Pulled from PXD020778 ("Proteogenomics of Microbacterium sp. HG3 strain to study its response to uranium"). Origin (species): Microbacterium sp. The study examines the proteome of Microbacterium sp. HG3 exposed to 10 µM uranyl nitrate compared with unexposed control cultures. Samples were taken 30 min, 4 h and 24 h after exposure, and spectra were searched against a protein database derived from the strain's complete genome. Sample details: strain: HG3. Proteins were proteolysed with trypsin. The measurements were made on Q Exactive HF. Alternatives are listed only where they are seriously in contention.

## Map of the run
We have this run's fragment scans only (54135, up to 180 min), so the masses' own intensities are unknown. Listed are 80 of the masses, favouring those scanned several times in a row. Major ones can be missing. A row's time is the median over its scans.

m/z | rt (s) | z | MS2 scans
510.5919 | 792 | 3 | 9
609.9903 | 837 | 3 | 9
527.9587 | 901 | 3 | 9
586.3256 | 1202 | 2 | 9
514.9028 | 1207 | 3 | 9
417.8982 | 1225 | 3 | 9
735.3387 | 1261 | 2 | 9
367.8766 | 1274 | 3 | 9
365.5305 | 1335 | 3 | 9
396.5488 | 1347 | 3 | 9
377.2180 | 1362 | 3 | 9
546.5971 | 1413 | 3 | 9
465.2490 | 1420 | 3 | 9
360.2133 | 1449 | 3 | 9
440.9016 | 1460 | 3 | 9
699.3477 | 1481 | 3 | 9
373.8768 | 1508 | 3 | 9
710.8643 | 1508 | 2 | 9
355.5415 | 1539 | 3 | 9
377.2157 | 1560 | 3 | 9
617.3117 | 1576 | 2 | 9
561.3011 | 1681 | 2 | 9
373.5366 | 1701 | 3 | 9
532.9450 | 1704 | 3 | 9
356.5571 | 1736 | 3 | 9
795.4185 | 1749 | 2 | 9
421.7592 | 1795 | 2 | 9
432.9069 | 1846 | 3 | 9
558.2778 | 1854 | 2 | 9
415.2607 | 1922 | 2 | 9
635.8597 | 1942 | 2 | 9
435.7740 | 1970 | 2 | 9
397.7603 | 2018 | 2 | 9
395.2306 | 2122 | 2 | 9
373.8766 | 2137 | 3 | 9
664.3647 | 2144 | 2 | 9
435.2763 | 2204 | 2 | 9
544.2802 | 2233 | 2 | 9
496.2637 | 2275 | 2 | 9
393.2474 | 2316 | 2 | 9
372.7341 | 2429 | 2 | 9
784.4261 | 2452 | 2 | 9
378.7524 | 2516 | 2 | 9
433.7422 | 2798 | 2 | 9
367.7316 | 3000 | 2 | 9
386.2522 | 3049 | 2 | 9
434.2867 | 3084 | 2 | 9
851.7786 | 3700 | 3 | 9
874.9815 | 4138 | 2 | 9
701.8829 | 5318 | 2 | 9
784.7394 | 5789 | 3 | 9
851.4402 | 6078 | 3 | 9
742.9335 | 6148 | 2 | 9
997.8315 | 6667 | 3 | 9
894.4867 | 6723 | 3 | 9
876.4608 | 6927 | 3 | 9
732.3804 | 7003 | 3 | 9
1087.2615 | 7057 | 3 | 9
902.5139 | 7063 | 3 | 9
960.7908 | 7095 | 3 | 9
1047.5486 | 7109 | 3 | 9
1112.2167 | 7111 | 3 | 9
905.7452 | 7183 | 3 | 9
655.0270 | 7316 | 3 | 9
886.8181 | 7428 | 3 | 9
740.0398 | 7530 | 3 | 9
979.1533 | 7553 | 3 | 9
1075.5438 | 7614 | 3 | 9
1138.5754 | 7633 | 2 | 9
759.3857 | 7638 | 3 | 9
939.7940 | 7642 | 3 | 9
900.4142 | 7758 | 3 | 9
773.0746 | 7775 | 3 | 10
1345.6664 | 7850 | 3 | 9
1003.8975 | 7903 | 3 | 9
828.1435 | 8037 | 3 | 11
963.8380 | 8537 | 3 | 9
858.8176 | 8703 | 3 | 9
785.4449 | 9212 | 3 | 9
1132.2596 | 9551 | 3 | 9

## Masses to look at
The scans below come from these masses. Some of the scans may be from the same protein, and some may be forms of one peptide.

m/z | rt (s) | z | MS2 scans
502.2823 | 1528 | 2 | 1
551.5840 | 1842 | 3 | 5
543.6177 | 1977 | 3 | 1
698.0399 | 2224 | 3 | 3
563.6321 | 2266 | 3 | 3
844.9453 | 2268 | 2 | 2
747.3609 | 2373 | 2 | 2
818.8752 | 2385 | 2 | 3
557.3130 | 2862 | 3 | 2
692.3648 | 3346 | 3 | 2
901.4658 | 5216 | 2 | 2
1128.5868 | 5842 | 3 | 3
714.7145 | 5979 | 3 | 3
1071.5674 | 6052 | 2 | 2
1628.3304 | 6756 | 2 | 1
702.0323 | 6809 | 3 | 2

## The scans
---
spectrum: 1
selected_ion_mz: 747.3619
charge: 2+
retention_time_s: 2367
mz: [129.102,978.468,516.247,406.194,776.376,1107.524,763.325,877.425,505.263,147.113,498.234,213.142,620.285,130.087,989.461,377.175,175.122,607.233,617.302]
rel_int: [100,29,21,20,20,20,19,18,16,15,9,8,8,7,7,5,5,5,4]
Matches:
#1 [-17.0265]-QFKETTGVDVSGDK (confidence 99%)
Fragment annotation:
147.113 y(1)+
406.194 y(4)+
505.263 y(5)+
620.285 y(6)+
776.376 y(8)+
877.425 y(9)+
978.468 y(10)+
1107.524 y(11)+
516.247 b(4)+
617.302 b(5)+
989.461 b(9)+
129.102 y(1)-H2O+
130.087 y(1)-NH3+
498.234 b(4)-H2O+

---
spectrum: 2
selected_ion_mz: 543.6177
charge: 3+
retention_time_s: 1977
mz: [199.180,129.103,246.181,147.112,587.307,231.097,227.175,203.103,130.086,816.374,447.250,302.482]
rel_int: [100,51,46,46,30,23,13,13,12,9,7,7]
Matches:
#1 LITENDDKLPEDVK (confidence 90%)
Fragment annotation:
147.112 y(1)+
246.181 y(2)+
587.307 y(5)+
227.175 b(2)+
129.103 y(1)-H2O+
130.086 y(1)-NH3+
199.180 a(2)+
203.103 int TE-CO
231.097 int TE

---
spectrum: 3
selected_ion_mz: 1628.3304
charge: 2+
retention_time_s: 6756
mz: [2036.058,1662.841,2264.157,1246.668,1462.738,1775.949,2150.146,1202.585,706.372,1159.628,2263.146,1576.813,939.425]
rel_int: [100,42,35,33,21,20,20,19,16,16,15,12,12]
Matches:
#1 ELSSSTSTSINLPYLSLTDSGPVSLSETLTR (confidence 45%)
#2 ELSSSTSTSINLPYLSLTDSGPVSLSETITR (confidence 45%)
I/L variants: identical fragment masses.
Fragment annotation, taking the likeliest candidate:
706.372 y(6)+
1159.628 y(11)+
1246.668 y(12)+
1462.738 y(14)+
1662.841 y(16)+
1775.949 y(17)+
2036.058 y(19)+
2263.146 y(21)+
1202.585 b(12)-H2O+
2264.157 y(21)+ isotope

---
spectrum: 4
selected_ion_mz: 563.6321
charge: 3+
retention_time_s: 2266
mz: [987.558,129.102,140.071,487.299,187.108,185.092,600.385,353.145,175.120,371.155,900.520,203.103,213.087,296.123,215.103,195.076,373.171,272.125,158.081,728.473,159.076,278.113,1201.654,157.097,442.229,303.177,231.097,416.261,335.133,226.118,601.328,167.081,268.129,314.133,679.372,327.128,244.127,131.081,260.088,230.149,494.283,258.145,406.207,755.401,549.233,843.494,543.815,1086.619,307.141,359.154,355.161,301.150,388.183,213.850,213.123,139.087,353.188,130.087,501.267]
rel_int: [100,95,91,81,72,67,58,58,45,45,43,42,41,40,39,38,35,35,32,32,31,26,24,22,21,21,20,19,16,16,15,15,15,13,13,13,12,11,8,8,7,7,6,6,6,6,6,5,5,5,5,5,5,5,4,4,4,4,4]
Matches:
#1 ETTGVDVSGDKIALQR (confidence 99%)
Fragment annotation:
175.120 y(1)+
303.177 y(2)+
416.261 y(3)+
487.299 y(4)+
600.385 y(5)+
728.473 y(6)+
843.494 y(7)+
900.520 y(8)+
987.558 y(9)+
494.283 y(9)++
1086.619 y(10)+
543.815 y(10)++
1201.654 y(11)+
601.328 y(11)++
679.372 y(13)++
231.097 b(2)+
213.087 b(2)-H2O+
314.133 b(3)-H2O+
371.155 b(4)-H2O+
203.103 a(2)+
129.102 int GV-CO
131.081 int TG-CO
157.097 int GV
159.076 int TG
187.108 int VS
215.103 int VD
244.127 int DK
258.145 int TGV
260.088 int SGD
272.125 int GVD
301.150 int GDK
359.154 int DVSG
373.171 int TGVD
388.183 int SGDK

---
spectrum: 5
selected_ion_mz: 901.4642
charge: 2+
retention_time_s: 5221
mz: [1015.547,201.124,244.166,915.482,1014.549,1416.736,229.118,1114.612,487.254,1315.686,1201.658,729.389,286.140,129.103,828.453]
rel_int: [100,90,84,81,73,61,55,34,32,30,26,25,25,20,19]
Matches:
#1 DLGTTNSVVSVLEGGEPK (confidence 90%)
Fragment annotation:
244.166 y(2)+
487.254 y(5)+
729.389 y(7)+
828.453 y(8)+
915.482 y(9)+
1014.549 y(10)+
229.118 b(2)+
286.140 b(3)+
1315.686 b(13)+
129.103 y(1)-H2O+
201.124 a(2)+

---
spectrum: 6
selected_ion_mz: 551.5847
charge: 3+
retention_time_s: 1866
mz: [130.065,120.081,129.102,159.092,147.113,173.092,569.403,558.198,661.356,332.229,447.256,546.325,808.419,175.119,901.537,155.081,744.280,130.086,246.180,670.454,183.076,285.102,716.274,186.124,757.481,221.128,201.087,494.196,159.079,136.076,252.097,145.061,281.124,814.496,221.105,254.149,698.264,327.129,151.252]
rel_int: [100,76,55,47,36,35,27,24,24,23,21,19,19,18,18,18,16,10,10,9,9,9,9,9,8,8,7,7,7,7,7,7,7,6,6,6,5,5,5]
Matches:
#1 HM[+15.9949]GTDWTFDVDGKK (confidence 99%)
Fragment annotation:
147.113 y(1)+
332.229 y(3)+
447.256 y(4)+
546.325 y(5)+
661.356 y(6)+
808.419 y(7)+
285.102 b(2)+
558.198 b(5)+
744.280 b(6)+
129.102 y(1)-H2O+
130.086 y(1)-NH3+
221.105 b(2)-CH4SO+
186.124 int GK
120.081 F immonium
159.092 W immonium

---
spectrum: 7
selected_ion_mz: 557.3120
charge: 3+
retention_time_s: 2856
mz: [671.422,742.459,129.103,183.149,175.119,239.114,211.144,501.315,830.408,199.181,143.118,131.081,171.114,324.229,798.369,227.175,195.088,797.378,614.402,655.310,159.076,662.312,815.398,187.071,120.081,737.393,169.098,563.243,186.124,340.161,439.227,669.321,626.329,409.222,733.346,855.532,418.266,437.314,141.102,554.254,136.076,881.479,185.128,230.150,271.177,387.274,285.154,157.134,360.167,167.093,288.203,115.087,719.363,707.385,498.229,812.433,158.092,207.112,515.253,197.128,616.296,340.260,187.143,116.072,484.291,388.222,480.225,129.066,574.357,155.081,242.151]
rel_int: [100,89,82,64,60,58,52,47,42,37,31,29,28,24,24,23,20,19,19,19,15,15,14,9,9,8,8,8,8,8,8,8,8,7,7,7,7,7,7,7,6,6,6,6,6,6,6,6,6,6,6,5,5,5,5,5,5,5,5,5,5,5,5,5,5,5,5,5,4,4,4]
Matches:
#1 QATKEAGEIAGLNVLR (confidence 99%)
Fragment annotation:
175.119 y(1)+
288.203 y(2)+
387.274 y(3)+
501.315 y(4)+
614.402 y(5)+
671.422 y(6)+
742.459 y(7)+
855.532 y(8)+
815.398 b(8)+
158.092 y(1)-NH3+
271.177 y(2)-NH3+
484.291 y(4)-NH3+
669.321 b(7)-NH3+
797.378 b(8)-H2O+
798.369 b(8)-NH3+
242.151 int IAG
285.154 int GLN

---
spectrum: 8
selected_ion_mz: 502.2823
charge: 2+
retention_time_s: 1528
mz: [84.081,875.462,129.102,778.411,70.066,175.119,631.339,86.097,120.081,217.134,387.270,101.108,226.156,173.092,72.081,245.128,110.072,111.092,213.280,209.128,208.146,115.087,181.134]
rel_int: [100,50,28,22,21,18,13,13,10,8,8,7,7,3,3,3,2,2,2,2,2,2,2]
Matches:
#1 KPFEDVIR (confidence 99%)
Fragment annotation:
175.119 y(1)+
387.270 y(3)+
631.339 y(5)+
778.411 y(6)+
875.462 y(7)+
226.156 b(2)+
208.146 b(2)-H2O+
209.128 b(2)-NH3+
101.108 a(1)+
217.134 int PF-CO
245.128 int PF
70.066 P immonium
72.081 V immonium
84.081 K-NH3 immonium
86.097 L/I immonium
120.081 F immonium

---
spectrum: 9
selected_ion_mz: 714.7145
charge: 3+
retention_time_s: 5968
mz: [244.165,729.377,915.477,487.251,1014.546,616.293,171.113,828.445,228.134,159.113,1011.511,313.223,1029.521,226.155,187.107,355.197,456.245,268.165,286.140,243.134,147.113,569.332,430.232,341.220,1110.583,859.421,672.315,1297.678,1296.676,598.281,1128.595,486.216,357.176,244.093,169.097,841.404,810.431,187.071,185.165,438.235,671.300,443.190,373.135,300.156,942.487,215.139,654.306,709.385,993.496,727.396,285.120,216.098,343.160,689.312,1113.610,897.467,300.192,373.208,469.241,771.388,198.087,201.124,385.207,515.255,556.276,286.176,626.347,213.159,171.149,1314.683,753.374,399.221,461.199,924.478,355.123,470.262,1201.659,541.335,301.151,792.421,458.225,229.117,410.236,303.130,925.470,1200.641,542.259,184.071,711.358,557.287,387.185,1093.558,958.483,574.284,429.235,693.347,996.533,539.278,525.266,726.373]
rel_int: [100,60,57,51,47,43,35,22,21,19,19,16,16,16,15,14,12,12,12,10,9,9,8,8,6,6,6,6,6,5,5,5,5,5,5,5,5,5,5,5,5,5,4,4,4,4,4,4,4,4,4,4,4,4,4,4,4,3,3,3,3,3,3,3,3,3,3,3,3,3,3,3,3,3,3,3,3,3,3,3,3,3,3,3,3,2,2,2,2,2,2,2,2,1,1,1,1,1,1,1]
Relative to scan 5, this peptide measures about 340.21 Da heavier. Recurring here: scan 5's y(2)+, y(5)+, y(7)+, y(9)+ and y(10)+. Moved by the same mass: that scan's b(2)+ to 569.332 (b(6)+ here), b(3)+ to 626.347 (b(7)+ here).
Matches:
#1 AVGIDLGTTNSVVSVLEGGEPK (confidence 99%)
Fragment annotation:
147.113 y(1)+
244.165 y(2)+
373.208 y(3)+
187.107 y(3)++
430.232 y(4)+
487.251 y(5)+
616.293 y(6)+
729.377 y(7)+
915.477 y(9)+
1014.546 y(10)+
1113.610 y(11)+
1200.641 y(12)+
171.113 b(2)+
228.134 b(3)+
341.220 b(4)+
456.245 b(5)+
569.332 b(6)+
626.347 b(7)+
727.396 b(8)+
828.445 b(9)+
942.487 b(10)+
1029.521 b(11)+
1128.595 b(12)+
1314.683 b(14)+
226.155 y(2)-H2O+
355.197 y(3)-H2O+
469.241 y(5)-H2O+
598.281 y(6)-H2O+
897.467 y(9)-H2O+
996.533 y(10)-H2O+
438.235 b(5)-H2O+
709.385 b(8)-H2O+
810.431 b(9)-H2O+
924.478 b(10)-H2O+
925.470 b(10)-NH3+
1011.511 b(11)-H2O+
1110.583 b(12)-H2O+
1296.676 b(14)-H2O+
313.223 a(4)+
541.335 a(6)+
185.165 int VL-CO
187.071 int EG
198.087 int TN-H2O
201.124 int ID-CO
213.159 int VL
215.139 int LE-CO
216.098 int TN
229.117 int ID
243.134 int LE
244.093 int EGG
268.165 int SVV-H2O
285.120 int TNS-H2O
286.140 int GID
286.176 int SVV
300.156 int LEG
300.192 int SVL
301.151 int NSV
303.130 int TNS
357.176 int LEGG
373.135 int EGGE
385.207 int VGID
387.185 int DLGT
399.221 int GIDL
429.235 int SVLE
1297.678 b(14)-H2O+ isotope

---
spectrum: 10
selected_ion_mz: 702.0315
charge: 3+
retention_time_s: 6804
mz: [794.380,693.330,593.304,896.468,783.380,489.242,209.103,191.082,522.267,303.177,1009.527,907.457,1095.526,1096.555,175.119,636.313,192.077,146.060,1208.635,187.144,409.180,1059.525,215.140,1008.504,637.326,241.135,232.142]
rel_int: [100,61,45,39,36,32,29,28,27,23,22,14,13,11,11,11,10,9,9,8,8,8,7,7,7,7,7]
Matches: no confident match

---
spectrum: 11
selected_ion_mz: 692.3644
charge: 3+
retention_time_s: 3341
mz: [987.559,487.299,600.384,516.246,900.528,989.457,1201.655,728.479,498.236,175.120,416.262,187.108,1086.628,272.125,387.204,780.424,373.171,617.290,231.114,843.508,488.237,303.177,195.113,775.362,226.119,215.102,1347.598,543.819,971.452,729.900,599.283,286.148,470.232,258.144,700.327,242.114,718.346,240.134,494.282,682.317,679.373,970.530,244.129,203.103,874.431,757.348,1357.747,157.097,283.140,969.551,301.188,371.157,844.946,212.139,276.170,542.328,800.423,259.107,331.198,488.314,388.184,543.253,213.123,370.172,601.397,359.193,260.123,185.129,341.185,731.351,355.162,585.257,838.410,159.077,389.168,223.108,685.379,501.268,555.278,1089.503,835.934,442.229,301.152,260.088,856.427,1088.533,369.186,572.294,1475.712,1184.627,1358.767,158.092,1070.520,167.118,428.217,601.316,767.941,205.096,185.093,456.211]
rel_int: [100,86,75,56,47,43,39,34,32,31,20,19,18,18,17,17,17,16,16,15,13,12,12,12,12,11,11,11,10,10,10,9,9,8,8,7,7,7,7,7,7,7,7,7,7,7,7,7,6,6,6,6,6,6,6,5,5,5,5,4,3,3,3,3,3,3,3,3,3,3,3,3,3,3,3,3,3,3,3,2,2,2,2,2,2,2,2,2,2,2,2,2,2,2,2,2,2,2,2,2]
Compared with scan 1, this peptide measures about 581.36 Da heavier. Shared peaks include that scan's b(4)+, b(5)+ and b(9)+. Moved by the same mass: scan 1's y(1)+ to 728.479 (y(6)+ here), y(4)+ to 987.559 (y(9)+ here), y(5)+ to 1086.628 (y(10)+ here), y(6)+ to 1201.655 (y(11)+ here), y(8)+ to 1357.747 (y(13)+ here).
Matches:
#1 [-17.0265]-QFKETTGVDVSGDKIALQR (confidence 99%)
Fragment annotation:
175.120 y(1)+
303.177 y(2)+
416.262 y(3)+
487.299 y(4)+
600.384 y(5)+
728.479 y(6)+
843.508 y(7)+
900.528 y(8)+
987.559 y(9)+
494.282 y(9)++
1086.628 y(10)+
543.819 y(10)++
1201.655 y(11)+
1357.747 y(13)+
679.373 y(13)++
729.900 y(14)++
780.424 y(15)++
844.946 y(16)++
259.107 b(2)+
387.204 b(3)+
516.246 b(4)+
617.290 b(5)+
718.346 b(6)+
775.362 b(7)+
388.184 b(7)++
874.431 b(8)+
989.457 b(9)+
1088.533 b(10)+
1347.598 b(13)+
1475.712 b(14)+
158.092 y(1)-NH3+
286.148 y(2)-NH3+
969.551 y(9)-H2O+
970.530 y(9)-NH3+
1184.627 y(11)-NH3+
835.934 y(16)-H2O++
370.172 b(3)-NH3+
498.236 b(4)-H2O+
599.283 b(5)-H2O+
700.327 b(6)-H2O+
757.348 b(7)-H2O+
856.427 b(8)-H2O+
971.452 b(9)-H2O+
1070.520 b(10)-H2O+
231.114 a(2)+
157.097 int GV
159.077 int TG
185.093 int TT-H2O
185.129 int IA
187.108 int VS
203.103 int TT
215.102 int VD
240.134 int KE-H2O
242.114 int TTG-H2O
244.129 int DK
258.144 int KE
260.088 int SGD
260.123 int TTG
272.125 int GVD
276.170 int FK
301.152 int GDK
341.185 int KET-H2O
359.193 int KET
373.171 int TGVD
389.168 int ETTG

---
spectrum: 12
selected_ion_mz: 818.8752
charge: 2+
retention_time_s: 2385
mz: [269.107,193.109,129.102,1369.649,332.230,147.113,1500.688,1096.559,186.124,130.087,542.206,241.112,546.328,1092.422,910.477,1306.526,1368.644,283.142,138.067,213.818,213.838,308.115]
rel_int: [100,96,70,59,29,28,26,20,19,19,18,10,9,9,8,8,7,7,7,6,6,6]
Against scan 6, the neutral mass is about 16.00 Da lighter. Shared peaks include that scan's y(1)+, y(3)+ and y(5)+. Shifted by that mass: that scan's b(2)+ to 269.107, b(5)+ to 542.206.
Matches:
#1 HMGTDWTFDVDGKK (confidence 90%)
Fragment annotation:
147.113 y(1)+
332.230 y(3)+
546.328 y(5)+
1368.644 y(12)+
269.107 b(2)+
542.206 b(5)+
129.102 y(1)-H2O+
130.087 y(1)-NH3+
308.115 b(3)-H2O+
241.112 a(2)+

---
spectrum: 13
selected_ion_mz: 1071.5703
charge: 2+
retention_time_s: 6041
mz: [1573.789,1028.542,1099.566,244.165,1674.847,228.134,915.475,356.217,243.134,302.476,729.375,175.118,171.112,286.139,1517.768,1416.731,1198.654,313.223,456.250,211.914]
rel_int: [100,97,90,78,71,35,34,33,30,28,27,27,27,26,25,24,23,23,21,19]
Same neutral mass as scan 9, in a different charge state. Recurring here: scan 9's b(2)+, b(3)+, y(2)+, y(7)+ and y(9)+.
Matches:
#1 AVGIDLGTTNSVVSVLEGGEPK (confidence 90%)
Fragment annotation:
244.165 y(2)+
729.375 y(7)+
915.475 y(9)+
171.112 b(2)+
228.134 b(3)+
286.139 int GID

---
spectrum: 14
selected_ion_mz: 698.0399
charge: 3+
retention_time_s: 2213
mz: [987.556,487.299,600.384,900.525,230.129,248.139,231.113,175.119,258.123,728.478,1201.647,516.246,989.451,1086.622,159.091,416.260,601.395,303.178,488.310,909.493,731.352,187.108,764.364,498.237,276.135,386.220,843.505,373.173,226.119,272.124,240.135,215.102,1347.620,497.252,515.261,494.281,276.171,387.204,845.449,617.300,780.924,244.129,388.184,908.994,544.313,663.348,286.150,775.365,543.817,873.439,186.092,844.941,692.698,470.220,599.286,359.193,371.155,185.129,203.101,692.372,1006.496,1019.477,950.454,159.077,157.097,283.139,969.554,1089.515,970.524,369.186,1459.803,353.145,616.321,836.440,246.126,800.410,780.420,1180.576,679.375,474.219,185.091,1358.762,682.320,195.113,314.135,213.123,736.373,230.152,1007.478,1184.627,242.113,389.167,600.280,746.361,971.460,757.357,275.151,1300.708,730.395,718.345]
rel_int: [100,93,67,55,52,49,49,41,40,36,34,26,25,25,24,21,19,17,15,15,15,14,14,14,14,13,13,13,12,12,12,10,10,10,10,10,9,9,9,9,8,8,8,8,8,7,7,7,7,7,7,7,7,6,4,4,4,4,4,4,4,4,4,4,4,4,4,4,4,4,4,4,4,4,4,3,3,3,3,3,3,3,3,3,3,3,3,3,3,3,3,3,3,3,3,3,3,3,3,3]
Relative to scan 11, this peptide measures about 17.03 Da heavier. Shared peaks include scan 11's y(9)+, y(9)++, y(10)+, y(10)++, y(11)+, y(13)++, y(15)++ and y(16)++. Moved by the same mass: scan 11's b(2)+ to 276.135, b(9)+ to 1006.496.
Matches:
#1 QFKETTGVDVSGDKIALQR (confidence 99%)
Fragment annotation:
175.119 y(1)+
303.178 y(2)+
416.260 y(3)+
487.299 y(4)+
600.384 y(5)+
728.478 y(6)+
843.505 y(7)+
900.525 y(8)+
987.556 y(9)+
494.281 y(9)++
1086.622 y(10)+
543.817 y(10)++
1201.647 y(11)+
1300.708 y(12)+
679.375 y(13)++
780.420 y(15)++
844.941 y(16)++
908.994 y(17)++
276.135 b(2)+
1006.496 b(9)+
286.150 y(2)-NH3+
969.554 y(9)-H2O+
970.524 y(9)-NH3+
1184.627 y(11)-NH3+
836.440 y(16)-NH3++
258.123 b(2)-H2O+
386.220 b(3)-H2O+
387.204 b(3)-NH3+
515.261 b(4)-H2O+
516.246 b(4)-NH3+
617.300 b(5)-NH3+
718.345 b(6)-NH3+
775.365 b(7)-NH3+
388.184 b(7)-NH3++
873.439 b(8)-H2O+
989.451 b(9)-NH3+
1347.620 b(13)-NH3+
248.139 a(2)+
692.372 precursor-NH3+++
157.097 int GV
159.077 int TG
185.091 int TT-H2O
185.129 int IA
187.108 int VS
203.101 int TT
215.102 int VD
244.129 int DK
272.124 int GVD
276.171 int FK
359.193 int KET
373.173 int TGVD
389.167 int ETTG
845.449 y(16)++ isotope
909.493 y(17)++ isotope

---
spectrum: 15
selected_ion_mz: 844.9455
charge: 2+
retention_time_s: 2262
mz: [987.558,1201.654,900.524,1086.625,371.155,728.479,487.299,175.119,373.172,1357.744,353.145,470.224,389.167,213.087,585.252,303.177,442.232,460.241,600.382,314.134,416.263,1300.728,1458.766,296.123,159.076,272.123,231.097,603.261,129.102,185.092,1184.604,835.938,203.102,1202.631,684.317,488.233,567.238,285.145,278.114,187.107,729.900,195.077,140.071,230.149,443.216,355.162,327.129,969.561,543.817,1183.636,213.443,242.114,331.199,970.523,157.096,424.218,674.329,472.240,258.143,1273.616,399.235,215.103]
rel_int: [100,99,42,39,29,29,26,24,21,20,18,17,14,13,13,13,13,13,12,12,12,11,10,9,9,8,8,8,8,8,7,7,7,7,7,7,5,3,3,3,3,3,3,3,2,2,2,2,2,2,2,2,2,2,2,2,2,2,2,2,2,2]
The same neutral mass as scan 4, in a different charge state and at about the same time. Shared peaks include scan 4's y(4)+, y(5)+, y(6)+, y(8)+, y(9)+, y(10)+, y(10)++ and y(11)+.
Matches:
#1 ETTGVDVSGDKIALQR (confidence 99%)
Fragment annotation:
175.119 y(1)+
303.177 y(2)+
416.263 y(3)+
487.299 y(4)+
600.382 y(5)+
728.479 y(6)+
900.524 y(8)+
987.558 y(9)+
1086.625 y(10)+
543.817 y(10)++
1201.654 y(11)+
1300.728 y(12)+
1357.744 y(13)+
729.900 y(14)++
231.097 b(2)+
389.167 b(4)+
488.233 b(5)+
603.261 b(6)+
1273.616 b(13)+
399.235 y(3)-NH3+
970.523 y(9)-NH3+
1183.636 y(11)-H2O+
213.087 b(2)-H2O+
314.134 b(3)-H2O+
371.155 b(4)-H2O+
470.224 b(5)-H2O+
585.252 b(6)-H2O+
684.317 b(7)-H2O+
203.102 a(2)+
460.241 a(5)+
835.938 precursor-H2O++
129.102 int GV-CO
157.096 int GV
159.076 int TG
187.107 int VS
215.103 int VD
258.143 int TGV
272.123 int GVD
373.172 int TGVD

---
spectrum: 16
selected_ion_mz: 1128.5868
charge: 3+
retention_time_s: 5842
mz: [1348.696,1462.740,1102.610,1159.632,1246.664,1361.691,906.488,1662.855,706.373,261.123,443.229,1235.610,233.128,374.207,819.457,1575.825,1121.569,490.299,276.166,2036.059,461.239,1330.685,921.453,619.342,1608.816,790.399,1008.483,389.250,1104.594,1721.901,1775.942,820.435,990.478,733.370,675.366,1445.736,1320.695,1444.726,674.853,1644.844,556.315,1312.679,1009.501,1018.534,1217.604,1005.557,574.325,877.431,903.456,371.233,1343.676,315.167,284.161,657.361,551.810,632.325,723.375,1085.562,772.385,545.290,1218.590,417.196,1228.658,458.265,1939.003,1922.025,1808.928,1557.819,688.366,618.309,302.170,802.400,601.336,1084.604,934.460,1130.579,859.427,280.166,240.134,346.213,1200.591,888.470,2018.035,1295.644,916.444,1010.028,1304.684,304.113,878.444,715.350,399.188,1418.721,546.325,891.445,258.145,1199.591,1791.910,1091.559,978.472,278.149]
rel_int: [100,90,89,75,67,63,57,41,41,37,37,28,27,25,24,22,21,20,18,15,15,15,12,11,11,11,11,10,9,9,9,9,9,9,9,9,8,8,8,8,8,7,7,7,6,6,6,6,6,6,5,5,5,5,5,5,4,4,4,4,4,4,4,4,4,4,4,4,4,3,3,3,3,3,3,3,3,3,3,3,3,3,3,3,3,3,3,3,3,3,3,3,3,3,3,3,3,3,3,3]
Matches:
#1 KELSSSTSTSINLPYLSLTDSGPVSLSETLTR (confidence 50%)
#2 KELSSSTSTSINLPYLSLTDSGPVSLSETITR (confidence 50%)
I/L variants: identical fragment masses.
Fragment annotation, taking the likeliest candidate:
276.166 y(2)+
389.250 y(3)+
490.299 y(4)+
619.342 y(5)+
706.373 y(6)+
819.457 y(7)+
906.488 y(8)+
1005.557 y(9)+
1102.610 y(10)+
551.810 y(10)++
1159.632 y(11)+
1246.664 y(12)+
1361.691 y(13)+
1462.740 y(14)+
1575.825 y(15)+
1662.855 y(16)+
1775.942 y(17)+
888.470 y(17)++
1939.003 y(18)+
2036.059 y(19)+
1018.534 y(19)++
258.145 b(2)+
371.233 b(3)+
458.265 b(4)+
545.290 b(5)+
632.325 b(6)+
733.370 b(7)+
921.453 b(9)+
1008.483 b(10)+
1121.569 b(11)+
1235.610 b(12)+
618.309 b(12)++
1348.696 b(13)+
674.853 b(13)++
1445.736 b(14)+
723.375 b(14)++
1608.816 b(15)+
1721.901 b(16)+
1808.928 b(17)+
1922.025 b(18)+
601.336 y(5)-H2O+
688.366 y(6)-H2O+
1084.604 y(10)-H2O+
1228.658 y(12)-H2O+
1343.676 y(13)-H2O+
1444.726 y(14)-H2O+
1557.819 y(15)-H2O+
1644.844 y(16)-H2O+
2018.035 y(19)-H2O+
240.134 b(2)-H2O+
802.400 b(8)-H2O+
990.478 b(10)-H2O+
1217.604 b(12)-H2O+
1218.590 b(12)-NH3+
1330.685 b(13)-H2O+
1791.910 b(17)-NH3+
1320.695 a(13)+
233.128 int PY-CO
261.123 int PY
284.161 int PVS
302.170 int TSI
304.113 int TDS
315.167 int SIN
374.207 int LPY
417.196 int ELSS
461.239 int PYLS
574.325 int PYLSL

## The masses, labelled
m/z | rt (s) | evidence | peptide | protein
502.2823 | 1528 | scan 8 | KPFEDVIR | Chaperone protein DnaK (A0A4Y4B644)
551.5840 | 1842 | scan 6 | HM[+15.9949]GTDWTFDVDGKK | Chaperone protein DnaK (A0A4Y4B644)
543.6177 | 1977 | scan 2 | LITENDDKLPEDVK | Chaperone protein DnaK (A0A4Y4B644)
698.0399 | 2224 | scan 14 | QFKETTGVDVSGDKIALQR | Chaperone protein DnaK (A0A4Y4B644)
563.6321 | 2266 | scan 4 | ETTGVDVSGDKIALQR | Chaperone protein DnaK (A0A4Y4B644)
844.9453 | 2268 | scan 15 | ETTGVDVSGDKIALQR | Chaperone protein DnaK (A0A4Y4B644)
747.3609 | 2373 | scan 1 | [-17.0265]-QFKETTGVDVSGDK | Chaperone protein DnaK (A0A4Y4B644)
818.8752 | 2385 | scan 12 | HMGTDWTFDVDGKK | Chaperone protein DnaK (A0A4Y4B644)
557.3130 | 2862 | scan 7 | QATKEAGEIAGLNVLR | Chaperone protein DnaK (A0A4Y4B644)
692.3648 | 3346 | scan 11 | [-17.0265]-QFKETTGVDVSGDKIALQR | Chaperone protein DnaK (A0A4Y4B644)
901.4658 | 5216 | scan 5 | DLGTTNSVVSVLEGGEPK | Chaperone protein DnaK (A0A4Y4B644)
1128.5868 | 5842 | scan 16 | KELSSSTSTSINLPYLSLTDSGPVSLSETLTR (I or L uncertain) | a variant or close relative of Chaperone protein DnaK (A0A4Y4B644)
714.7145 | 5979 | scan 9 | AVGIDLGTTNSVVSVLEGGEPK | Chaperone protein DnaK (A0A4Y4B644)
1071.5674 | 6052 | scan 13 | AVGIDLGTTNSVVSVLEGGEPK | Chaperone protein DnaK (A0A4Y4B644)
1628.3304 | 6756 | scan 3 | ELSSSTSTSINLPYLSLTDSGPVSLSETLTR (I or L uncertain) | a variant or close relative of Chaperone protein DnaK (A0A4Y4B644)
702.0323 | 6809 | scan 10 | unknown | -

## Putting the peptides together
- Scans 1, 2, 3, 4, 5, 6, 7, 8, 9, 11, 12, 13, 14, 15 and 16: 11 peptides of Chaperone protein DnaK (dnaK_2, A0A4Y4B644, Microbacterium maritypicum) or of its close relatives.